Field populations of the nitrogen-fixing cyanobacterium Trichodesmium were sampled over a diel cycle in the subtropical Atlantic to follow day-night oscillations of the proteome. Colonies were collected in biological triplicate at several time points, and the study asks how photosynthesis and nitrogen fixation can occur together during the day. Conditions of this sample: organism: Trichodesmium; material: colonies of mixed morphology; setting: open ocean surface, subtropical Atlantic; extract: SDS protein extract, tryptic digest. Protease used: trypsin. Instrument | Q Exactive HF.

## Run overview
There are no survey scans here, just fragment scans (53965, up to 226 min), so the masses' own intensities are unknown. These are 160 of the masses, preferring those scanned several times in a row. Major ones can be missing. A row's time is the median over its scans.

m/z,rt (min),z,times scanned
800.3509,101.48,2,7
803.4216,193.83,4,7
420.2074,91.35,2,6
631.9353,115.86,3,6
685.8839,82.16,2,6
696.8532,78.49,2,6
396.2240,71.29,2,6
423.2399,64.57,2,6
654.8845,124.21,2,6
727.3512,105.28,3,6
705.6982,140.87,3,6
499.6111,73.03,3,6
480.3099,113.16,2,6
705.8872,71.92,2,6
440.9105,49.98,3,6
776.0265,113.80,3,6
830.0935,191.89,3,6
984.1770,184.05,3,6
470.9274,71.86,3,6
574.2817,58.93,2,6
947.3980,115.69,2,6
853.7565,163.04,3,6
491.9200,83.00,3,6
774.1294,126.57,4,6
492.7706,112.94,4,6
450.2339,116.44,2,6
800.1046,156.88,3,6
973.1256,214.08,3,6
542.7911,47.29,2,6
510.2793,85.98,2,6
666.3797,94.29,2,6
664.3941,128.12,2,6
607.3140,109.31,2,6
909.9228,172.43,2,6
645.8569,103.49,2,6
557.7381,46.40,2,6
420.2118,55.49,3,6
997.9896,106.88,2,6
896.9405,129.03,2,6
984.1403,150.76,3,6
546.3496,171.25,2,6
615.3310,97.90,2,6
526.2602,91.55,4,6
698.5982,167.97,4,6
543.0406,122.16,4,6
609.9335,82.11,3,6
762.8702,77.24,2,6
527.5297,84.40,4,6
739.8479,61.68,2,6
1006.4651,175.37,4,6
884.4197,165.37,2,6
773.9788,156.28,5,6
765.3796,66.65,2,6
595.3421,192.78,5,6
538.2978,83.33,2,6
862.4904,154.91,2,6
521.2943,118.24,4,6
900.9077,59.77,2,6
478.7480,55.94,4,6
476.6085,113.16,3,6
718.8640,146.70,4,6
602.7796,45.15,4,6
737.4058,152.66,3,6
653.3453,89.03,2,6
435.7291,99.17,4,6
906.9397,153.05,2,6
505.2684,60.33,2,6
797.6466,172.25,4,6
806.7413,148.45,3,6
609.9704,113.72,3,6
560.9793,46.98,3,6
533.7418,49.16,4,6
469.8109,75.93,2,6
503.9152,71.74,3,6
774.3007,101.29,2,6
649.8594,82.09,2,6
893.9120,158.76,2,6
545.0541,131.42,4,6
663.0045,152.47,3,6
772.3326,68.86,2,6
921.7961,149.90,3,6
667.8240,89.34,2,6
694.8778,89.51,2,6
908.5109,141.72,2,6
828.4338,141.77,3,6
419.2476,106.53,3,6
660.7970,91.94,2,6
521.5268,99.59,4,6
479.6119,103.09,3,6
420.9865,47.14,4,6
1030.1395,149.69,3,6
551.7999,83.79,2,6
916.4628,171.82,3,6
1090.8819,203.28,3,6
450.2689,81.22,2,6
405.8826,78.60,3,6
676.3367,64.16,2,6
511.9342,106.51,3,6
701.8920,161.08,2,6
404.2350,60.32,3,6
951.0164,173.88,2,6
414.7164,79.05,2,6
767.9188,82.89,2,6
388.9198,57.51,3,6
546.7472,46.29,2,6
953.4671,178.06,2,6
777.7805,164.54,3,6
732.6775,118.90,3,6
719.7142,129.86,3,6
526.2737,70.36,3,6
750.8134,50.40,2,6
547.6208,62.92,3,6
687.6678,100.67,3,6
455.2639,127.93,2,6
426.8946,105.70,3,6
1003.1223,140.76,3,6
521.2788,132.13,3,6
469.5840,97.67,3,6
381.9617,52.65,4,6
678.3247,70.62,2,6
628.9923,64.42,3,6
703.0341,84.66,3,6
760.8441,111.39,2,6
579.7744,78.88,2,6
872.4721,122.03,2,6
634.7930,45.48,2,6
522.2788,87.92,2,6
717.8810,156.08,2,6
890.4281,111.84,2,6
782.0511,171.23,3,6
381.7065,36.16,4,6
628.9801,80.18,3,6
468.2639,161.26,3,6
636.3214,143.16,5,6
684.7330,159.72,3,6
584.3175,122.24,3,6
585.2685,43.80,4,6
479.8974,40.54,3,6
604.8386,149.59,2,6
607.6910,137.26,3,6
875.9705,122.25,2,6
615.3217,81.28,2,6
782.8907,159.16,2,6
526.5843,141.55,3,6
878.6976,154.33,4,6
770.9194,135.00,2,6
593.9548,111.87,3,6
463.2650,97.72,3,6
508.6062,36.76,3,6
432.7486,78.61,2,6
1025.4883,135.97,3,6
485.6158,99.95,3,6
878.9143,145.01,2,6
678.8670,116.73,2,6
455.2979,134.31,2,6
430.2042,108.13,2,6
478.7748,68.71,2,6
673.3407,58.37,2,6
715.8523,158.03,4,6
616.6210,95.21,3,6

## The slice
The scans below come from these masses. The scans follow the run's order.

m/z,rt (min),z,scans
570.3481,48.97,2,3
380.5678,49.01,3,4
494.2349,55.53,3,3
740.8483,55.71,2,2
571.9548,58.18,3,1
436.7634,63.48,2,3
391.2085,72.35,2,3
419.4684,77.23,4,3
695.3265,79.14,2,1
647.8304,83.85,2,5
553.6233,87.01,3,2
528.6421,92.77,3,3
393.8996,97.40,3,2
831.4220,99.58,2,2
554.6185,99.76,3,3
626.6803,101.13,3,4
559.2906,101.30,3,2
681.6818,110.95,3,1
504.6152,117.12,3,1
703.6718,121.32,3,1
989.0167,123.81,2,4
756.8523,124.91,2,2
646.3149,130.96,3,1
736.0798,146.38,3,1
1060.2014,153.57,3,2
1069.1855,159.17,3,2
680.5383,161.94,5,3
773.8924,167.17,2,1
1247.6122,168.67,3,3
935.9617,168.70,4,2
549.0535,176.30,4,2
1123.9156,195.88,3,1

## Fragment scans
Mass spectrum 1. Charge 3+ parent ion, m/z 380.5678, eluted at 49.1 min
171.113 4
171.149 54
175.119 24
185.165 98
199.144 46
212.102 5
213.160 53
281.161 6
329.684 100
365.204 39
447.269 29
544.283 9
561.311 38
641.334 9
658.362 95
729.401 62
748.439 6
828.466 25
Ions assigned: 175.119 y1 +R; 447.269 y4 +SGK; 561.311 y5 +N; 281.161 y5++; 658.362 y6 +P; 329.684 y6++; 729.401 y7 +A; 365.204 y7++; 828.466 y8 +V; 213.160 b2 +VL; 544.283 y5-NH3; 641.334 y6-NH3; 185.165 a2; 171.113 int VA; 171.149 int VV-CO; 199.144 int VV; 212.102 int PN
Proposed peptide: VLVVAPNSGKR (almost certain)

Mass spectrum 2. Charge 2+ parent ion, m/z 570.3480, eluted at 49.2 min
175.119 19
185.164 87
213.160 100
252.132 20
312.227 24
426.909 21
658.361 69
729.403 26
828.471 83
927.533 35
The same neutral mass as scan 1, at another charge and at about the same time. Shared peaks include scan 1's b2, y1, y6, y7 and y8.
Ions assigned: 175.119 y1 +R; 658.361 y6; 729.403 y7 +A; 828.471 y8 +V; 927.533 y9 +V; 213.160 b2 +VL; 312.227 b3 +V; 185.164 a2
Proposed peptide: VLVVAPNSGKR (almost certain)

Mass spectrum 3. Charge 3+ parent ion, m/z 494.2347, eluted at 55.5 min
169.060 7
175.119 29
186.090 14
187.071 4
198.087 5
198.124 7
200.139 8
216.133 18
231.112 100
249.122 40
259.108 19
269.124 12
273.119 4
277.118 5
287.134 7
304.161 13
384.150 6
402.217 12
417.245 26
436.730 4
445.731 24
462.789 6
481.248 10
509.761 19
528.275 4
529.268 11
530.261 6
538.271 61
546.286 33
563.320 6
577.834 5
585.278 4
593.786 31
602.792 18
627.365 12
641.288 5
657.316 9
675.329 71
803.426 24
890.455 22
Ions assigned: 175.119 y1 +R; 304.161 y2 +E; 417.245 y3 +I; 546.286 y4 +E; 675.329 y5 +E; 803.426 y6 +K; 402.217 y6++; 890.455 y7 +S; 445.731 y7++; 481.248 y8++ +A; 509.761 y9++ +G; 538.271 y10++ +G; 602.792 y11++ +E; 277.118 b2 +EF; 287.134 y2-NH3; 528.275 y4-H2O; 657.316 y5-H2O; 436.730 y7-H2O++; 593.786 y11-H2O++; 259.108 b2-H2O; 249.122 a2; 169.060 int EG-H2O; 187.071 int EG; 198.124 int SK-H2O; 216.133 int SK; 273.119 int GGAS
Proposed peptide: EFEGGASKEEIER (almost certain)

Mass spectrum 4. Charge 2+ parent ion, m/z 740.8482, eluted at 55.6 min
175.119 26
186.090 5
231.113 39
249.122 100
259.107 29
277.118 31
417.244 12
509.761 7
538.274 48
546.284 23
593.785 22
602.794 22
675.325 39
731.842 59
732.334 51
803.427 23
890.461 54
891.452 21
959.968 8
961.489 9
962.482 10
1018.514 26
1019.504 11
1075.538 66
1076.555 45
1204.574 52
The same neutral mass as scan 3, at another charge and at about the same time. The peaks in common include that scan's y3, y4, y5, y6, y7, y9++, y10++ and y11++.
Ions assigned: 175.119 y1 +R; 417.244 y3 +IE; 546.284 y4 +E; 675.325 y5 +E; 803.427 y6 +K; 890.461 y7 +S; 961.489 y8 +A; 1018.514 y9 +G; 509.761 y9++; 1075.538 y10 +G; 538.274 y10++; 1204.574 y11 +E; 602.794 y11++; 277.118 b2 +EF; 593.785 y11-H2O++; 259.107 b2-H2O; 249.122 a2; 731.842 prec-H2O++; 732.334 prec-NH3++
Proposed peptide: EFEGGASKEEIER (almost certain)

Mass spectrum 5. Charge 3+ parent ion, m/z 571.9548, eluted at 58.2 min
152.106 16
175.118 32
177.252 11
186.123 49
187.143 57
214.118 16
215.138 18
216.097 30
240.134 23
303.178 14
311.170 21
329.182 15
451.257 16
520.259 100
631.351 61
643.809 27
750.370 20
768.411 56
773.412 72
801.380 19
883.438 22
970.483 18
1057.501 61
Ions assigned: 175.118 y1 +R; 631.351 y6; 768.411 y7 +H; 883.438 y8 +D; 970.483 y9 +S; 1057.501 y10 +S; 643.809 y12++ +TQ; 750.370 y14++ +NV; 215.138 b2 +LT; 329.182 b3 +N; 311.170 b3-H2O; 187.143 a2; 186.123 int NV-CO; 214.118 int NV; 216.097 int TN
Proposed peptide: LTNVTQSSDHGVNVSR (almost certain)

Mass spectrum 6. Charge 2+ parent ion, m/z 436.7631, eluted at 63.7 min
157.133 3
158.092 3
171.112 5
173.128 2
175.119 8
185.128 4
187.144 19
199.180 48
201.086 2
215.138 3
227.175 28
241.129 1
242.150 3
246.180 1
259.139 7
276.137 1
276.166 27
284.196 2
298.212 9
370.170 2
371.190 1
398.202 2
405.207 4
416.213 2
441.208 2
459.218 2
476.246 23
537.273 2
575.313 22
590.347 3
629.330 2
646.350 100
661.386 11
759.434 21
Ions assigned: 175.119 y1 +R; 276.166 y2 +T; 575.313 y5 +IAD; 646.350 y6 +A; 759.434 y7 +I; 227.175 b2 +LI; 298.212 b3 +A; 158.092 y1-NH3; 259.139 y2-NH3; 629.330 y6-NH3; 199.180 a2; 157.133 int IA-CO; 185.128 int IA; 371.190 int AIAD
Proposed peptide: LIAIADTR (more likely than not)

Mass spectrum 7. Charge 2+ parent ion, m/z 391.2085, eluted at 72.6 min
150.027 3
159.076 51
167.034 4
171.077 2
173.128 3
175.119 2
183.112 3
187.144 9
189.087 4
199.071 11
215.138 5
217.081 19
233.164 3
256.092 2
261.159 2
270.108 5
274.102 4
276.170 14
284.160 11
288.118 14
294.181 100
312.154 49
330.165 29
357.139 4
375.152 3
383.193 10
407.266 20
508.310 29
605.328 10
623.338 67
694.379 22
Ions assigned: 294.181 y2 +FK; 407.266 y3 +I; 508.310 y4 +T; 623.338 y5 +D; 159.076 b2 +TG; 274.102 b3 +D; 375.152 b4 +T; 276.170 y2-H2O; 605.328 y5-H2O; 256.092 b3-H2O; 357.139 b4-H2O; 187.144 int TI-CO; 189.087 int DT-CO; 199.071 int DT-H2O; 215.138 int TI; 217.081 int DT; 233.164 int IF-CO; 261.159 int IF; 312.154 int DTI-H2O; 330.165 int DTI
Proposed peptide: TGDTIFK (highly likely)

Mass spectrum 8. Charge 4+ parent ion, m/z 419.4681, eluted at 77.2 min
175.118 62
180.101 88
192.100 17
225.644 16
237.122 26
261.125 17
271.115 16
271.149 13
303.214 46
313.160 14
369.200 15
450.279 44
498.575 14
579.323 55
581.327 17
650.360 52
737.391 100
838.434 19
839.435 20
Ions assigned: 175.118 y1 +R; 303.214 y2 +K; 450.279 y3 +F; 225.644 y3++; 579.323 y4 +E; 650.360 y5 +A; 737.391 y6 +S; 369.200 y6++; 838.434 y7 +T; 261.125 b2 +IM[Oxidation]; 839.435 y7 13C
Proposed peptide: IM[Oxidation]ADKVYTSAEFKR (almost certain)

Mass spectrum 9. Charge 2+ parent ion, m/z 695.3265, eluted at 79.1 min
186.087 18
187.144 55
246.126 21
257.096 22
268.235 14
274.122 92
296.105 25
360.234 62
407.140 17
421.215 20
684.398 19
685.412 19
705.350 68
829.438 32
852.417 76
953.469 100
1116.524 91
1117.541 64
Ions assigned: nothing assigned
Proposed peptide: no peptide assigned

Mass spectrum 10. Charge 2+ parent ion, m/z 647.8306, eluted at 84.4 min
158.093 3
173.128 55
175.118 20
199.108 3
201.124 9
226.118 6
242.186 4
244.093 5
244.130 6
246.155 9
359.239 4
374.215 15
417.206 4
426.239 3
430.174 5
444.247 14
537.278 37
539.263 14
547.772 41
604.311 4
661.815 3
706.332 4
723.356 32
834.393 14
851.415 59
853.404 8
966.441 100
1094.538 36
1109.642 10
Ions assigned: nothing assigned
Proposed peptide: unassigned

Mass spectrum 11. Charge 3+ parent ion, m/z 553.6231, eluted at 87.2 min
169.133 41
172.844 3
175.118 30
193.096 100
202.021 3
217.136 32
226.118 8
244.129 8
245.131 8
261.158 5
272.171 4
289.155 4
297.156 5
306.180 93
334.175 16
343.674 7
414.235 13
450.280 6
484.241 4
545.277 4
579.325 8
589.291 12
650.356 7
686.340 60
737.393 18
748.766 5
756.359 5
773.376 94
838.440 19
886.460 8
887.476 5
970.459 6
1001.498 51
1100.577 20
Relative to scan 8, this peptide measures about 16.00 Da lighter. The peaks in common include scan 8's y1, y3, y4, y5, y6 and y7. Moved by the same mass: scan 8's b2 to 245.131.
Ions assigned: 175.118 y1 +R; 450.280 y3 +FK; 579.325 y4 +E; 650.356 y5 +A; 737.393 y6 +S; 838.440 y7 +T; 1001.498 y8 +Y; 1100.577 y9 +V; 773.376 y13++; 245.131 b2 +IM; 217.136 a2; 244.129 int DK; 414.235 int ADKV
Proposed peptide: IMADKVYTSAEFKR (almost certain)

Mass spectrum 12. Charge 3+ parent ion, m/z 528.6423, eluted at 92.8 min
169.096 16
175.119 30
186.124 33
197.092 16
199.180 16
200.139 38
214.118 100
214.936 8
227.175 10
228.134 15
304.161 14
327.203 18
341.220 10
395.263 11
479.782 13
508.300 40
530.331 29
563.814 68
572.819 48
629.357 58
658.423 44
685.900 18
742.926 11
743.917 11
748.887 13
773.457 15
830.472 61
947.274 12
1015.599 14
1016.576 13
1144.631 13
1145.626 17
Ions assigned: 175.119 y1 +R; 304.161 y2 +E; 530.331 y4 +LI; 658.423 y5 +K; 773.457 y6 +D; 830.472 y7 +G; 479.782 y8++ +K; 1015.599 y9 +G; 508.300 y9++; 1144.631 y10 +E; 572.819 y10++; 629.357 y11++ +I; 685.900 y12++ +L; 742.926 y13++ +N; 214.118 b2 +VN; 327.203 b3 +L; 563.814 y10-H2O++; 197.092 b2-NH3; 186.124 a2; 199.180 int LI-CO; 200.139 int NL-CO; 227.175 int LI; 228.134 int NL; 341.220 int NLI; 1145.626 y10 13C
Proposed peptide: VNLIEGKGDKLIER (almost certain)

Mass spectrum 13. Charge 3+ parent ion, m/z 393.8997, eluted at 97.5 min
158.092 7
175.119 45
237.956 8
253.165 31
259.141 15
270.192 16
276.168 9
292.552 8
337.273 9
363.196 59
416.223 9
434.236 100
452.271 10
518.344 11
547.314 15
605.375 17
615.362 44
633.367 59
Ions assigned: 175.119 y1 +R; 276.168 y2 +T; 363.196 y3 +S; 434.236 y4 +A; 547.314 y5 +I; 270.192 b2 +LR; 633.367 b5 +LYS; 158.092 y1-NH3; 259.141 y2-NH3; 416.223 y4-H2O; 253.165 b2-NH3; 615.362 b5-H2O; 605.375 a5
Proposed peptide: LRLYSIASTR (almost certain)

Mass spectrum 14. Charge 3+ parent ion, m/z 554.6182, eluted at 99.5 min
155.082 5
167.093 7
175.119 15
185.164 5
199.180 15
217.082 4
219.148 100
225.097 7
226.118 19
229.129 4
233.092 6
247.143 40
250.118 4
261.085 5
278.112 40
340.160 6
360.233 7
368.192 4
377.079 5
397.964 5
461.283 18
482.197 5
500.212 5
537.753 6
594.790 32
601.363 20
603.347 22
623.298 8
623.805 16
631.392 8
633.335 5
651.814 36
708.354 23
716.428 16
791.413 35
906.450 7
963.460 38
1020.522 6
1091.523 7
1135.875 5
Ions assigned: 461.283 y4; 631.392 y6 +GL; 791.413 y7 +C[Carbamidomethyl]; 906.450 y8 +D; 963.460 y9 +G; 1091.523 y10 +Q; 594.790 y11++ +P; 623.298 y12++ +G; 651.814 y13++ +G; 708.354 y14++ +I; 247.143 b2 +FV; 360.233 b3 +I; 537.753 y10-NH3++; 229.129 b2-H2O; 219.148 a2; 155.082 int GP; 226.118 int PQ; 340.160 int GGPQ
Proposed peptide: FVIGGPQGDC[Carbamidomethyl]GLTGRK (almost certain)

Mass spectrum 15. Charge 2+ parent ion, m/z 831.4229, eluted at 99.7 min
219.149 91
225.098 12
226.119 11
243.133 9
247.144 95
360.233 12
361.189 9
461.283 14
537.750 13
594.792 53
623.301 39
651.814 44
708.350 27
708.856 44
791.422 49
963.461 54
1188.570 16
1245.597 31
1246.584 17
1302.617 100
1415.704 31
Same neutral mass as scan 14, in a different charge state and at about the same time. The peaks in common include that scan's b3, y4, y7, y9, y11++, y12++, y13++ and y14++.
Ions assigned: 461.283 y4; 791.422 y7 +C[Carbamidomethyl]GL; 963.461 y9 +GD; 1188.570 y11 +PQ; 594.792 y11++; 1245.597 y12 +G; 623.301 y12++; 651.814 y13++ +G; 1415.704 y14 +I; 708.350 y14++; 247.144 b2 +FV; 360.233 b3 +I; 1302.617 b13; 537.750 y10-NH3++; 219.149 a2; 226.119 int PQ; 708.856 y14++ 13C
Proposed peptide: FVIGGPQGDC[Carbamidomethyl]GLTGRK (almost certain)

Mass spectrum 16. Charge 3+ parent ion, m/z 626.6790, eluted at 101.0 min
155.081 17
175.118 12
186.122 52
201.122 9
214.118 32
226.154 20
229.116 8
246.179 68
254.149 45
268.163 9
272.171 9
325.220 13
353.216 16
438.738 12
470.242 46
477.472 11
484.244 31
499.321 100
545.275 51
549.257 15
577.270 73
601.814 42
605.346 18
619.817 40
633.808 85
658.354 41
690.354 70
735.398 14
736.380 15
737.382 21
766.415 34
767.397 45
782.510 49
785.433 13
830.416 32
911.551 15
Ions assigned: 246.179 y2 +VK; 499.321 y5 +PGV; 782.510 y8 +GLL; 911.551 y9 +E; 214.118 b2 +NV; 830.416 b7; 484.244 b8++ +H; 577.270 b10++ +EG; 633.808 b11++ +L; 690.354 b12++ +L; 767.397 b14++ +PG; 766.415 b7-CH4SO; 186.122 a2; 605.346 prec-CH4SO+++; 155.081 int PG; 254.149 int PGV; 268.163 int LPG; 353.216 int PGVV
Proposed peptide: NVIREM[Oxidation]AHEGLLPGVVK (almost certain)

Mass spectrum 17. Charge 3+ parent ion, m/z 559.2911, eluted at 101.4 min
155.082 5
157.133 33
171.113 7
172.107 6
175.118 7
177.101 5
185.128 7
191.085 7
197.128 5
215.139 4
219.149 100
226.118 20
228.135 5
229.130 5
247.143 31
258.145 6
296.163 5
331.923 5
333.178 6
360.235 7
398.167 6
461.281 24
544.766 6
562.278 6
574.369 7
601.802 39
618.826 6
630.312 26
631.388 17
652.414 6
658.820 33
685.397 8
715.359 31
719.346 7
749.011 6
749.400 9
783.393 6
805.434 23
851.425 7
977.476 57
Compared with scan 14, the neutral mass is about 14.02 Da heavier. The peaks in common include that scan's b2, b3, y4 and y6. Moved by the same mass, divided by the ion's charge: scan 14's y7 to 805.434, y9 to 977.476, y11++ to 601.802, y12++ to 630.312, y13++ to 658.820.
Ions assigned: 461.281 y4; 574.369 y5 +L; 631.388 y6 +G; 805.434 y7 +C[Propionamide]; 977.476 y9 +GD; 601.802 y11++ +PQ; 630.312 y12++ +G; 658.820 y13++ +G; 715.359 y14++ +I; 247.143 b2 +FV; 360.235 b3 +I; 172.107 y3-NH3++; 544.766 y10-NH3++; 229.130 b2-H2O; 219.149 a2; 155.082 int GP; 171.113 int IG; 197.128 int LT-H2O; 215.139 int LT; 226.118 int PQ; 228.135 int IGG; 398.167 int PQGD
Proposed peptide: FVIGGPQGDC[Propionamide]GLTGRK (highly likely)

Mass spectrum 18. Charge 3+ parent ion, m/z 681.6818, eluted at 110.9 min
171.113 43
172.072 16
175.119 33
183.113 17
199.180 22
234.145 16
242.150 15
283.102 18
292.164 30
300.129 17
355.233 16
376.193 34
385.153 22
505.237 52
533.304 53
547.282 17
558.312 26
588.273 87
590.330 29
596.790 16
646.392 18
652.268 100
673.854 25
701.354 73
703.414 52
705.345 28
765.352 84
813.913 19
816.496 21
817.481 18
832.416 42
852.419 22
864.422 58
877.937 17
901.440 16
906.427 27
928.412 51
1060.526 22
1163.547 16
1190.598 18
Ions assigned: 175.119 y1 +R; 376.193 y3 +SN; 505.237 y4 +E; 652.268 y5 +M[Oxidation]; 765.352 y6 +I; 928.412 y7 +Y; 171.113 b2 +AV; 590.330 b5 +YKQ; 703.414 b6 +I; 816.496 b7 +L; 558.312 b10++ +GNQ; 877.937 b15++; 588.273 y5-CH4SO; 701.354 y6-CH4SO; 864.422 y7-CH4SO; 1163.547 y10-CH4SO; 172.072 int GN; 242.150 int QI; 292.164 int YK; 300.129 int GNQ; 355.233 int QIL; 533.304 int YKQI
Proposed peptide: AVYKQILGNQYIM[Oxidation]ESNR (almost certain)

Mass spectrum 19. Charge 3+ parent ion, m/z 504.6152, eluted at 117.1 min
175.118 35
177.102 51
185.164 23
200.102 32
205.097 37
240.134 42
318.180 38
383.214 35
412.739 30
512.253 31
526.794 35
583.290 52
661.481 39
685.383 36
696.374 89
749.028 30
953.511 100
Ions assigned: 175.118 y1 +R; 383.214 y3 +HA; 512.253 y4 +E; 583.290 y5 +A; 696.374 y6 +I; 412.739 y7++ +K; 953.511 y8 +E; 526.794 y9++ +V; 685.383 y12++ +GFL; 200.102 b3 +AAG; 177.102 int GF-CO; 205.097 int GF; 318.180 int GFL
Proposed peptide: AAGFLVEKIAEHAR (almost certain)

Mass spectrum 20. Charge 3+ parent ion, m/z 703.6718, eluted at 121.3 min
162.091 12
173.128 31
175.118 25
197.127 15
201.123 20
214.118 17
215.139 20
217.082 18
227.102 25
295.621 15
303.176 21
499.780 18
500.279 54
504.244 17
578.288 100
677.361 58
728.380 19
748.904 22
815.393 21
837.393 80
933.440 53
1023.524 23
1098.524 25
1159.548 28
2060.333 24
Ions assigned: 175.118 y1 +R; 578.288 y5; 677.361 y6 +V; 837.393 y7 +C[Carbamidomethyl]; 217.082 b2 +DT; 933.440 b8; 1159.548 b10 +PE; 227.102 int EP
Proposed peptide: DTFGRLNEPEIC[Carbamidomethyl]VSTTNR (highly likely)

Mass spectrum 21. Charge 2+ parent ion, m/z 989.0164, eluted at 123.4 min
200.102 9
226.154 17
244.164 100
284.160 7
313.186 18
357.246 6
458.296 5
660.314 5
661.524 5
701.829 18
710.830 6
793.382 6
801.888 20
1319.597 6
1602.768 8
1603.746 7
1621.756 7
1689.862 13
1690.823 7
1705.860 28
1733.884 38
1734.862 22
Ions assigned: 244.164 y2 +PK; 357.246 y3 +I; 458.296 y4 +T; 200.102 b2 +QA; 313.186 b3 +L; 660.314 b11++; 710.830 b12++ +T; 226.154 y2-H2O; 701.829 b12-H2O++; 1602.768 b14-H2O; 1603.746 b14-NH3; 801.888 b14-H2O++
Proposed peptide: QALYEND[Methyl]RDSITVTIPK (less likely); QALYENDRD[Methyl]SITVTIPK (less likely); QALYENDR[Methyl]DSITVTIPK (less likely); QALYE[Methyl]NDRDSITVTIPK (less likely)
Positional isomers that this scan does not fully resolve.

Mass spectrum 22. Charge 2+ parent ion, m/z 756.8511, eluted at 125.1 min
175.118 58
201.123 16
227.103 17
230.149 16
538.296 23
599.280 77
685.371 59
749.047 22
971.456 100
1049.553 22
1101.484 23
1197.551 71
Ions assigned: 175.118 y1 +R; 538.296 y4 +YSL; 685.371 y5 +F; 971.456 y8 +GND; 1197.551 y10 +PE; 599.280 y10++; 201.123 b2 +LS; 227.103 int PE
Proposed peptide: LSDPEGNDFYSLR (almost certain)

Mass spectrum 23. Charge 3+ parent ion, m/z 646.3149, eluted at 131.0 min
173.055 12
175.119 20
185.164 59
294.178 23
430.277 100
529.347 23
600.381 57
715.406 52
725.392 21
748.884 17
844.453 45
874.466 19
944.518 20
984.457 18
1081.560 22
Ions assigned: 175.119 y1 +R; 430.277 y4 +GVV; 529.347 y5 +V; 600.381 y6 +A; 715.406 y7 +D; 844.453 y8 +E; 173.055 b2 +DG
Proposed peptide: DGGQNWHAQVEDAVGVVR (highly likely)

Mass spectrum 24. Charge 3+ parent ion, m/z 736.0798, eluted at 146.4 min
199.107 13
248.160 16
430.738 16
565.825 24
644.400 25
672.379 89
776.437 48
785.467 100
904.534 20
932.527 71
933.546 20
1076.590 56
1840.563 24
Ions assigned: 248.160 y2 +TK; 776.437 y7; 565.825 y11++; 672.379 b6; 785.467 b7 +I; 932.527 b8 +F; 1076.590 b10 +SG; 904.534 a8; 199.107 int PT
Proposed peptide: RPIASFIFSGPTGVGKTELTK (highly likely)

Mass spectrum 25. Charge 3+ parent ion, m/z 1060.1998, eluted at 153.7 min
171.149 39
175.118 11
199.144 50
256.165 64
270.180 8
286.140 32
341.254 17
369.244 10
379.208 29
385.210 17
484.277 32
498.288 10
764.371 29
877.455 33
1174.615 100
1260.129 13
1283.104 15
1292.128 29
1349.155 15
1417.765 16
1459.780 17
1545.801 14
Ions assigned: 175.118 y1 +R; 379.208 y3 +GF; 764.371 y7; 877.455 y8 +I; 1174.615 y11 +PTV; 1545.801 y15; 199.144 b2 +VV; 256.165 b3 +G; 369.244 b4 +I; 484.277 b5 +D; 1283.104 y25-NH3++; 1292.128 b26-NH3++; 171.149 a2; 341.254 a4; 270.180 int VGI; 286.140 int GID; 385.210 int VGID
Proposed peptide: VVGIDLGTTNSC[Carbamidomethyl]VAVM[Oxidation]EGGKPTVIANAEGFR (highly likely)

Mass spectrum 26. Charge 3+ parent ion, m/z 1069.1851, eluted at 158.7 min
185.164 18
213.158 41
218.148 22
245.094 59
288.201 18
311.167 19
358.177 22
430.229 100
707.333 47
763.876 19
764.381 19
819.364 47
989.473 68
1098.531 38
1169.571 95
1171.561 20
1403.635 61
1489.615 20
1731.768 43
Ions assigned: 218.148 y2 +AK; 430.229 y4 +PD; 819.364 y7 +C[Carbamidomethyl]TQ; 989.473 y9 +GI; 1403.635 y13; 213.158 b2 +IV; 1098.531 b10; 1169.571 b11 +A; 707.333 b13++ +PM[Oxidation]; 763.876 b14++ +L; 185.164 a2; 245.094 int PM[Oxidation]; 358.177 int PM[Oxidation]L; 764.381 b14++ 13C
Proposed peptide: IVIGEGERDEAPM[Oxidation]LYIGEEVGIC[Carbamidomethyl]TQPDAK (highly likely)

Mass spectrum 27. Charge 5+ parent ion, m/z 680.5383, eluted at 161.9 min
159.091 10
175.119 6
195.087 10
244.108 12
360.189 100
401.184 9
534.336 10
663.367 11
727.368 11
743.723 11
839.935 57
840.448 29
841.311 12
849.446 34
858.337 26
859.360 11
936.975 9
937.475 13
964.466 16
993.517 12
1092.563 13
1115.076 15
Ions assigned: 175.119 y1 +R; 534.336 y4 +LFV; 849.446 y7 +GEE; 964.466 y8 +D; 1092.563 y9 +K; 839.935 y14++; 936.975 y16++ +GH; 993.517 y17++ +L; 1115.076 y19++ +GW; 743.723 y19+++; 401.184 b4; 858.337 b9; 841.311 b9-NH3; 195.087 int GH; 244.108 int GW; 159.091 W immonium; 937.475 y16++ 13C
Proposed peptide: VGPM[Oxidation]NNGDGLAQGWLGHPVFKDKDGEELFVR (highly likely)

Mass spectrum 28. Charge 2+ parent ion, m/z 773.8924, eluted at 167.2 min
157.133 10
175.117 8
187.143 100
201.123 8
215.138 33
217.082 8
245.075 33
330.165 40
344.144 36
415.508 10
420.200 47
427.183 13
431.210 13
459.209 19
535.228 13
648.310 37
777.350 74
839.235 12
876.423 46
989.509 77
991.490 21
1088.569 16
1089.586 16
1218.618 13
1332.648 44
Ions assigned: 175.117 y1 +R; 420.200 y3 +AC[Propionamide]; 535.228 y4 +D; 648.310 y5 +I; 777.350 y6 +E; 876.423 y7 +V; 989.509 y8 +L; 1088.569 y9 +V; 1332.648 y11 +DE; 215.138 b2 +TI; 330.165 b3 +D; 459.209 b4 +E; 187.143 a2; 431.210 a4; 217.082 int DE-CO; 245.075 int DE; 344.144 int DEV
Proposed peptide: TIDEVLVEIDAC[Propionamide]R (more likely than not)

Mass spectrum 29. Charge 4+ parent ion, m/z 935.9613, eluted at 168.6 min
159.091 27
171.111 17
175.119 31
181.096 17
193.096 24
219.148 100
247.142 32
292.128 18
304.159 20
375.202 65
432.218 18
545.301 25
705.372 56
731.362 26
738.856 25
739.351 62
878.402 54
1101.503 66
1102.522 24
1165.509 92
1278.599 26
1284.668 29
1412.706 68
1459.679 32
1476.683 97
Ions assigned: 175.119 y1 +R; 304.159 y2 +E; 432.218 y3 +Q; 545.301 y4 +L; 731.362 y6 +GE; 878.402 y7 +M[Oxidation]; 1165.509 y10 +GTE; 1278.599 y11 +L; 1476.683 y13 +PT; 738.856 y13++; 247.142 b2 +FV; 375.202 b3 +Q; 1459.679 y13-NH3; 219.148 a2; 171.111 int LG; 292.128 int YQ
Proposed peptide: FVQAGSEVSALLGRM[Oxidation]PSAVGYQPTLGTEM[Oxidation]GELQER (highly likely)

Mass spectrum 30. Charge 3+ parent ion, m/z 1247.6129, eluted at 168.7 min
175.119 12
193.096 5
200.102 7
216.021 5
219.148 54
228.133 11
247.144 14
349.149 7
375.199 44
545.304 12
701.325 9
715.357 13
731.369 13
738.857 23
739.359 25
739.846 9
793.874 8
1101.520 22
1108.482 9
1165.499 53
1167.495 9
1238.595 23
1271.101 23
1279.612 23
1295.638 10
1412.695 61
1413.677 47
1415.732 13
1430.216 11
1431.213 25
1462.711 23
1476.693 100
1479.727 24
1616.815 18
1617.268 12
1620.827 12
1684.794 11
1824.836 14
Same neutral mass as scan 29, at another charge and at about the same time. Recurring here: that scan's b2, b3, y1, y4, y6, y10, y13 and y13++.
Ions assigned: 175.119 y1 +R; 545.304 y4 +LQE; 731.369 y6 +GE; 1108.482 y9 +TEM[Oxidation]; 1165.499 y10 +G; 1476.693 y13 +PTL; 738.857 y13++; 1824.836 y16 +GYQ; 247.144 b2 +FV; 375.199 b3 +Q; 1101.520 y10-CH4SO; 1412.695 y13-CH4SO; 793.874 y14-H2O++; 701.325 b7-H2O; 219.148 a2; 200.102 int QA; 228.133 int VQ; 349.149 int GYQ; 739.359 y13++ 13C
Proposed peptide: FVQAGSEVSALLGRM[Oxidation]PSAVGYQPTLGTEM[Oxidation]GELQER (highly likely)

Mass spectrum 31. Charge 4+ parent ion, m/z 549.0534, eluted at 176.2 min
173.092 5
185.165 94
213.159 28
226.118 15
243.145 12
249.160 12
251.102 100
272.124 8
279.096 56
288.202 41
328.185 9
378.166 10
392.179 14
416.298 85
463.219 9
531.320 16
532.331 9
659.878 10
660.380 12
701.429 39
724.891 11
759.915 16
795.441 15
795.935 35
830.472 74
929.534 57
Ions assigned: 416.298 y3 +LRK; 531.320 y4 +D; 701.429 y6 +GI; 830.472 y7 +E; 929.534 y8 +V; 659.878 y11++ +FNK; 759.915 y13++ +AE; 795.441 y14++ +A; 213.159 b2 +IV; 328.185 b3 +D; 185.165 a2; 243.145 int NK; 251.102 int DY-CO; 272.124 int AAE; 279.096 int DY; 378.166 int VDY; 392.179 int DYL; 463.219 int DYLA; 660.380 y11++ 13C
Proposed peptide: IVDYLAAEFNKVEGIDLRK (almost certain)

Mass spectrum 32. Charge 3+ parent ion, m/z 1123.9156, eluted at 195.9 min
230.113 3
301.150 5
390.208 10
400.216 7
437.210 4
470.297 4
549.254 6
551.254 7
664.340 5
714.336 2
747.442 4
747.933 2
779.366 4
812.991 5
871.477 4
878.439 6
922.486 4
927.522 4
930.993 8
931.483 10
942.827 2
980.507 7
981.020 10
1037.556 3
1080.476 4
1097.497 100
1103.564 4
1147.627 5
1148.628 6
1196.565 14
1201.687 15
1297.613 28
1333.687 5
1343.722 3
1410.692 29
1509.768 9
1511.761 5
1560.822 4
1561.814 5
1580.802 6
Ions assigned: 390.208 y3 +SQR; 1097.497 y9; 549.254 y9++; 1196.565 y10 +V; 1297.613 y11 +T; 1410.692 y12 +I; 1509.768 y13 +V; 1580.802 y14 +A; 470.297 b4; 871.477 b8; 1147.627 b10 +YL; 1333.687 b12 +GE; 1560.822 b14 +QV; 930.993 b17++ +TQA; 980.507 b18++ +V; 1080.476 y9-NH3; 922.486 b17-NH3++; 230.113 int TQ; 301.150 int TQA; 400.216 int VTQA; 1148.628 b10 13C; 1561.814 b14 13C
Proposed peptide: KLIDDASKYLGEQVTQAVITVPAYFNDSQR (highly likely)

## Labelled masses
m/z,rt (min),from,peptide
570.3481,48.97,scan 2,VLVVAPNSGKR
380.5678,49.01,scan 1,VLVVAPNSGKR
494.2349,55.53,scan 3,EFEGGASKEEIER
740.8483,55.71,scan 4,EFEGGASKEEIER
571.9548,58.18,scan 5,LTNVTQSSDHGVNVSR
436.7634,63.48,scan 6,LIAIADTR (uncertain)
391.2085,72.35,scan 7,TGDTIFK
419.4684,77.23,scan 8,IM[Oxidation]ADKVYTSAEFKR
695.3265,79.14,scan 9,not assigned
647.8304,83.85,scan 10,not assigned
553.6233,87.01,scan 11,IMADKVYTSAEFKR
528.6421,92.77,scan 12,VNLIEGKGDKLIER
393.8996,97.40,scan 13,LRLYSIASTR
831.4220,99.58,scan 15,FVIGGPQGDC[Carbamidomethyl]GLTGRK
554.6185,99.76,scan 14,FVIGGPQGDC[Carbamidomethyl]GLTGRK
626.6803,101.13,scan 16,NVIREM[Oxidation]AHEGLLPGVVK
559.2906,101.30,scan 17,FVIGGPQGDC[Propionamide]GLTGRK
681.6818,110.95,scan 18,AVYKQILGNQYIM[Oxidation]ESNR
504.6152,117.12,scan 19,AAGFLVEKIAEHAR
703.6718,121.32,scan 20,DTFGRLNEPEIC[Carbamidomethyl]VSTTNR
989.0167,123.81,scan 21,QALYEND[Methyl]RDSITVTIPK (only a guess)
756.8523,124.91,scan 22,LSDPEGNDFYSLR
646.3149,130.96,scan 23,DGGQNWHAQVEDAVGVVR
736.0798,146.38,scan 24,RPIASFIFSGPTGVGKTELTK
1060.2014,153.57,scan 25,VVGIDLGTTNSC[Carbamidomethyl]VAVM[Oxidation]EGGKPTVIANAEGFR
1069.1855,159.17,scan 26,IVIGEGERDEAPM[Oxidation]LYIGEEVGIC[Carbamidomethyl]TQPDAK
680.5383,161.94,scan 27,VGPM[Oxidation]NNGDGLAQGWLGHPVFKDKDGEELFVR
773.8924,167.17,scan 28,TIDEVLVEIDAC[Propionamide]R (uncertain)
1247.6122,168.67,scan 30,FVQAGSEVSALLGRM[Oxidation]PSAVGYQPTLGTEM[Oxidation]GELQER
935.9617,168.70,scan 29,FVQAGSEVSALLGRM[Oxidation]PSAVGYQPTLGTEM[Oxidation]GELQER
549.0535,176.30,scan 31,IVDYLAAEFNKVEGIDLRK
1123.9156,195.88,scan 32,KLIDDASKYLGEQVTQAVITVPAYFNDSQR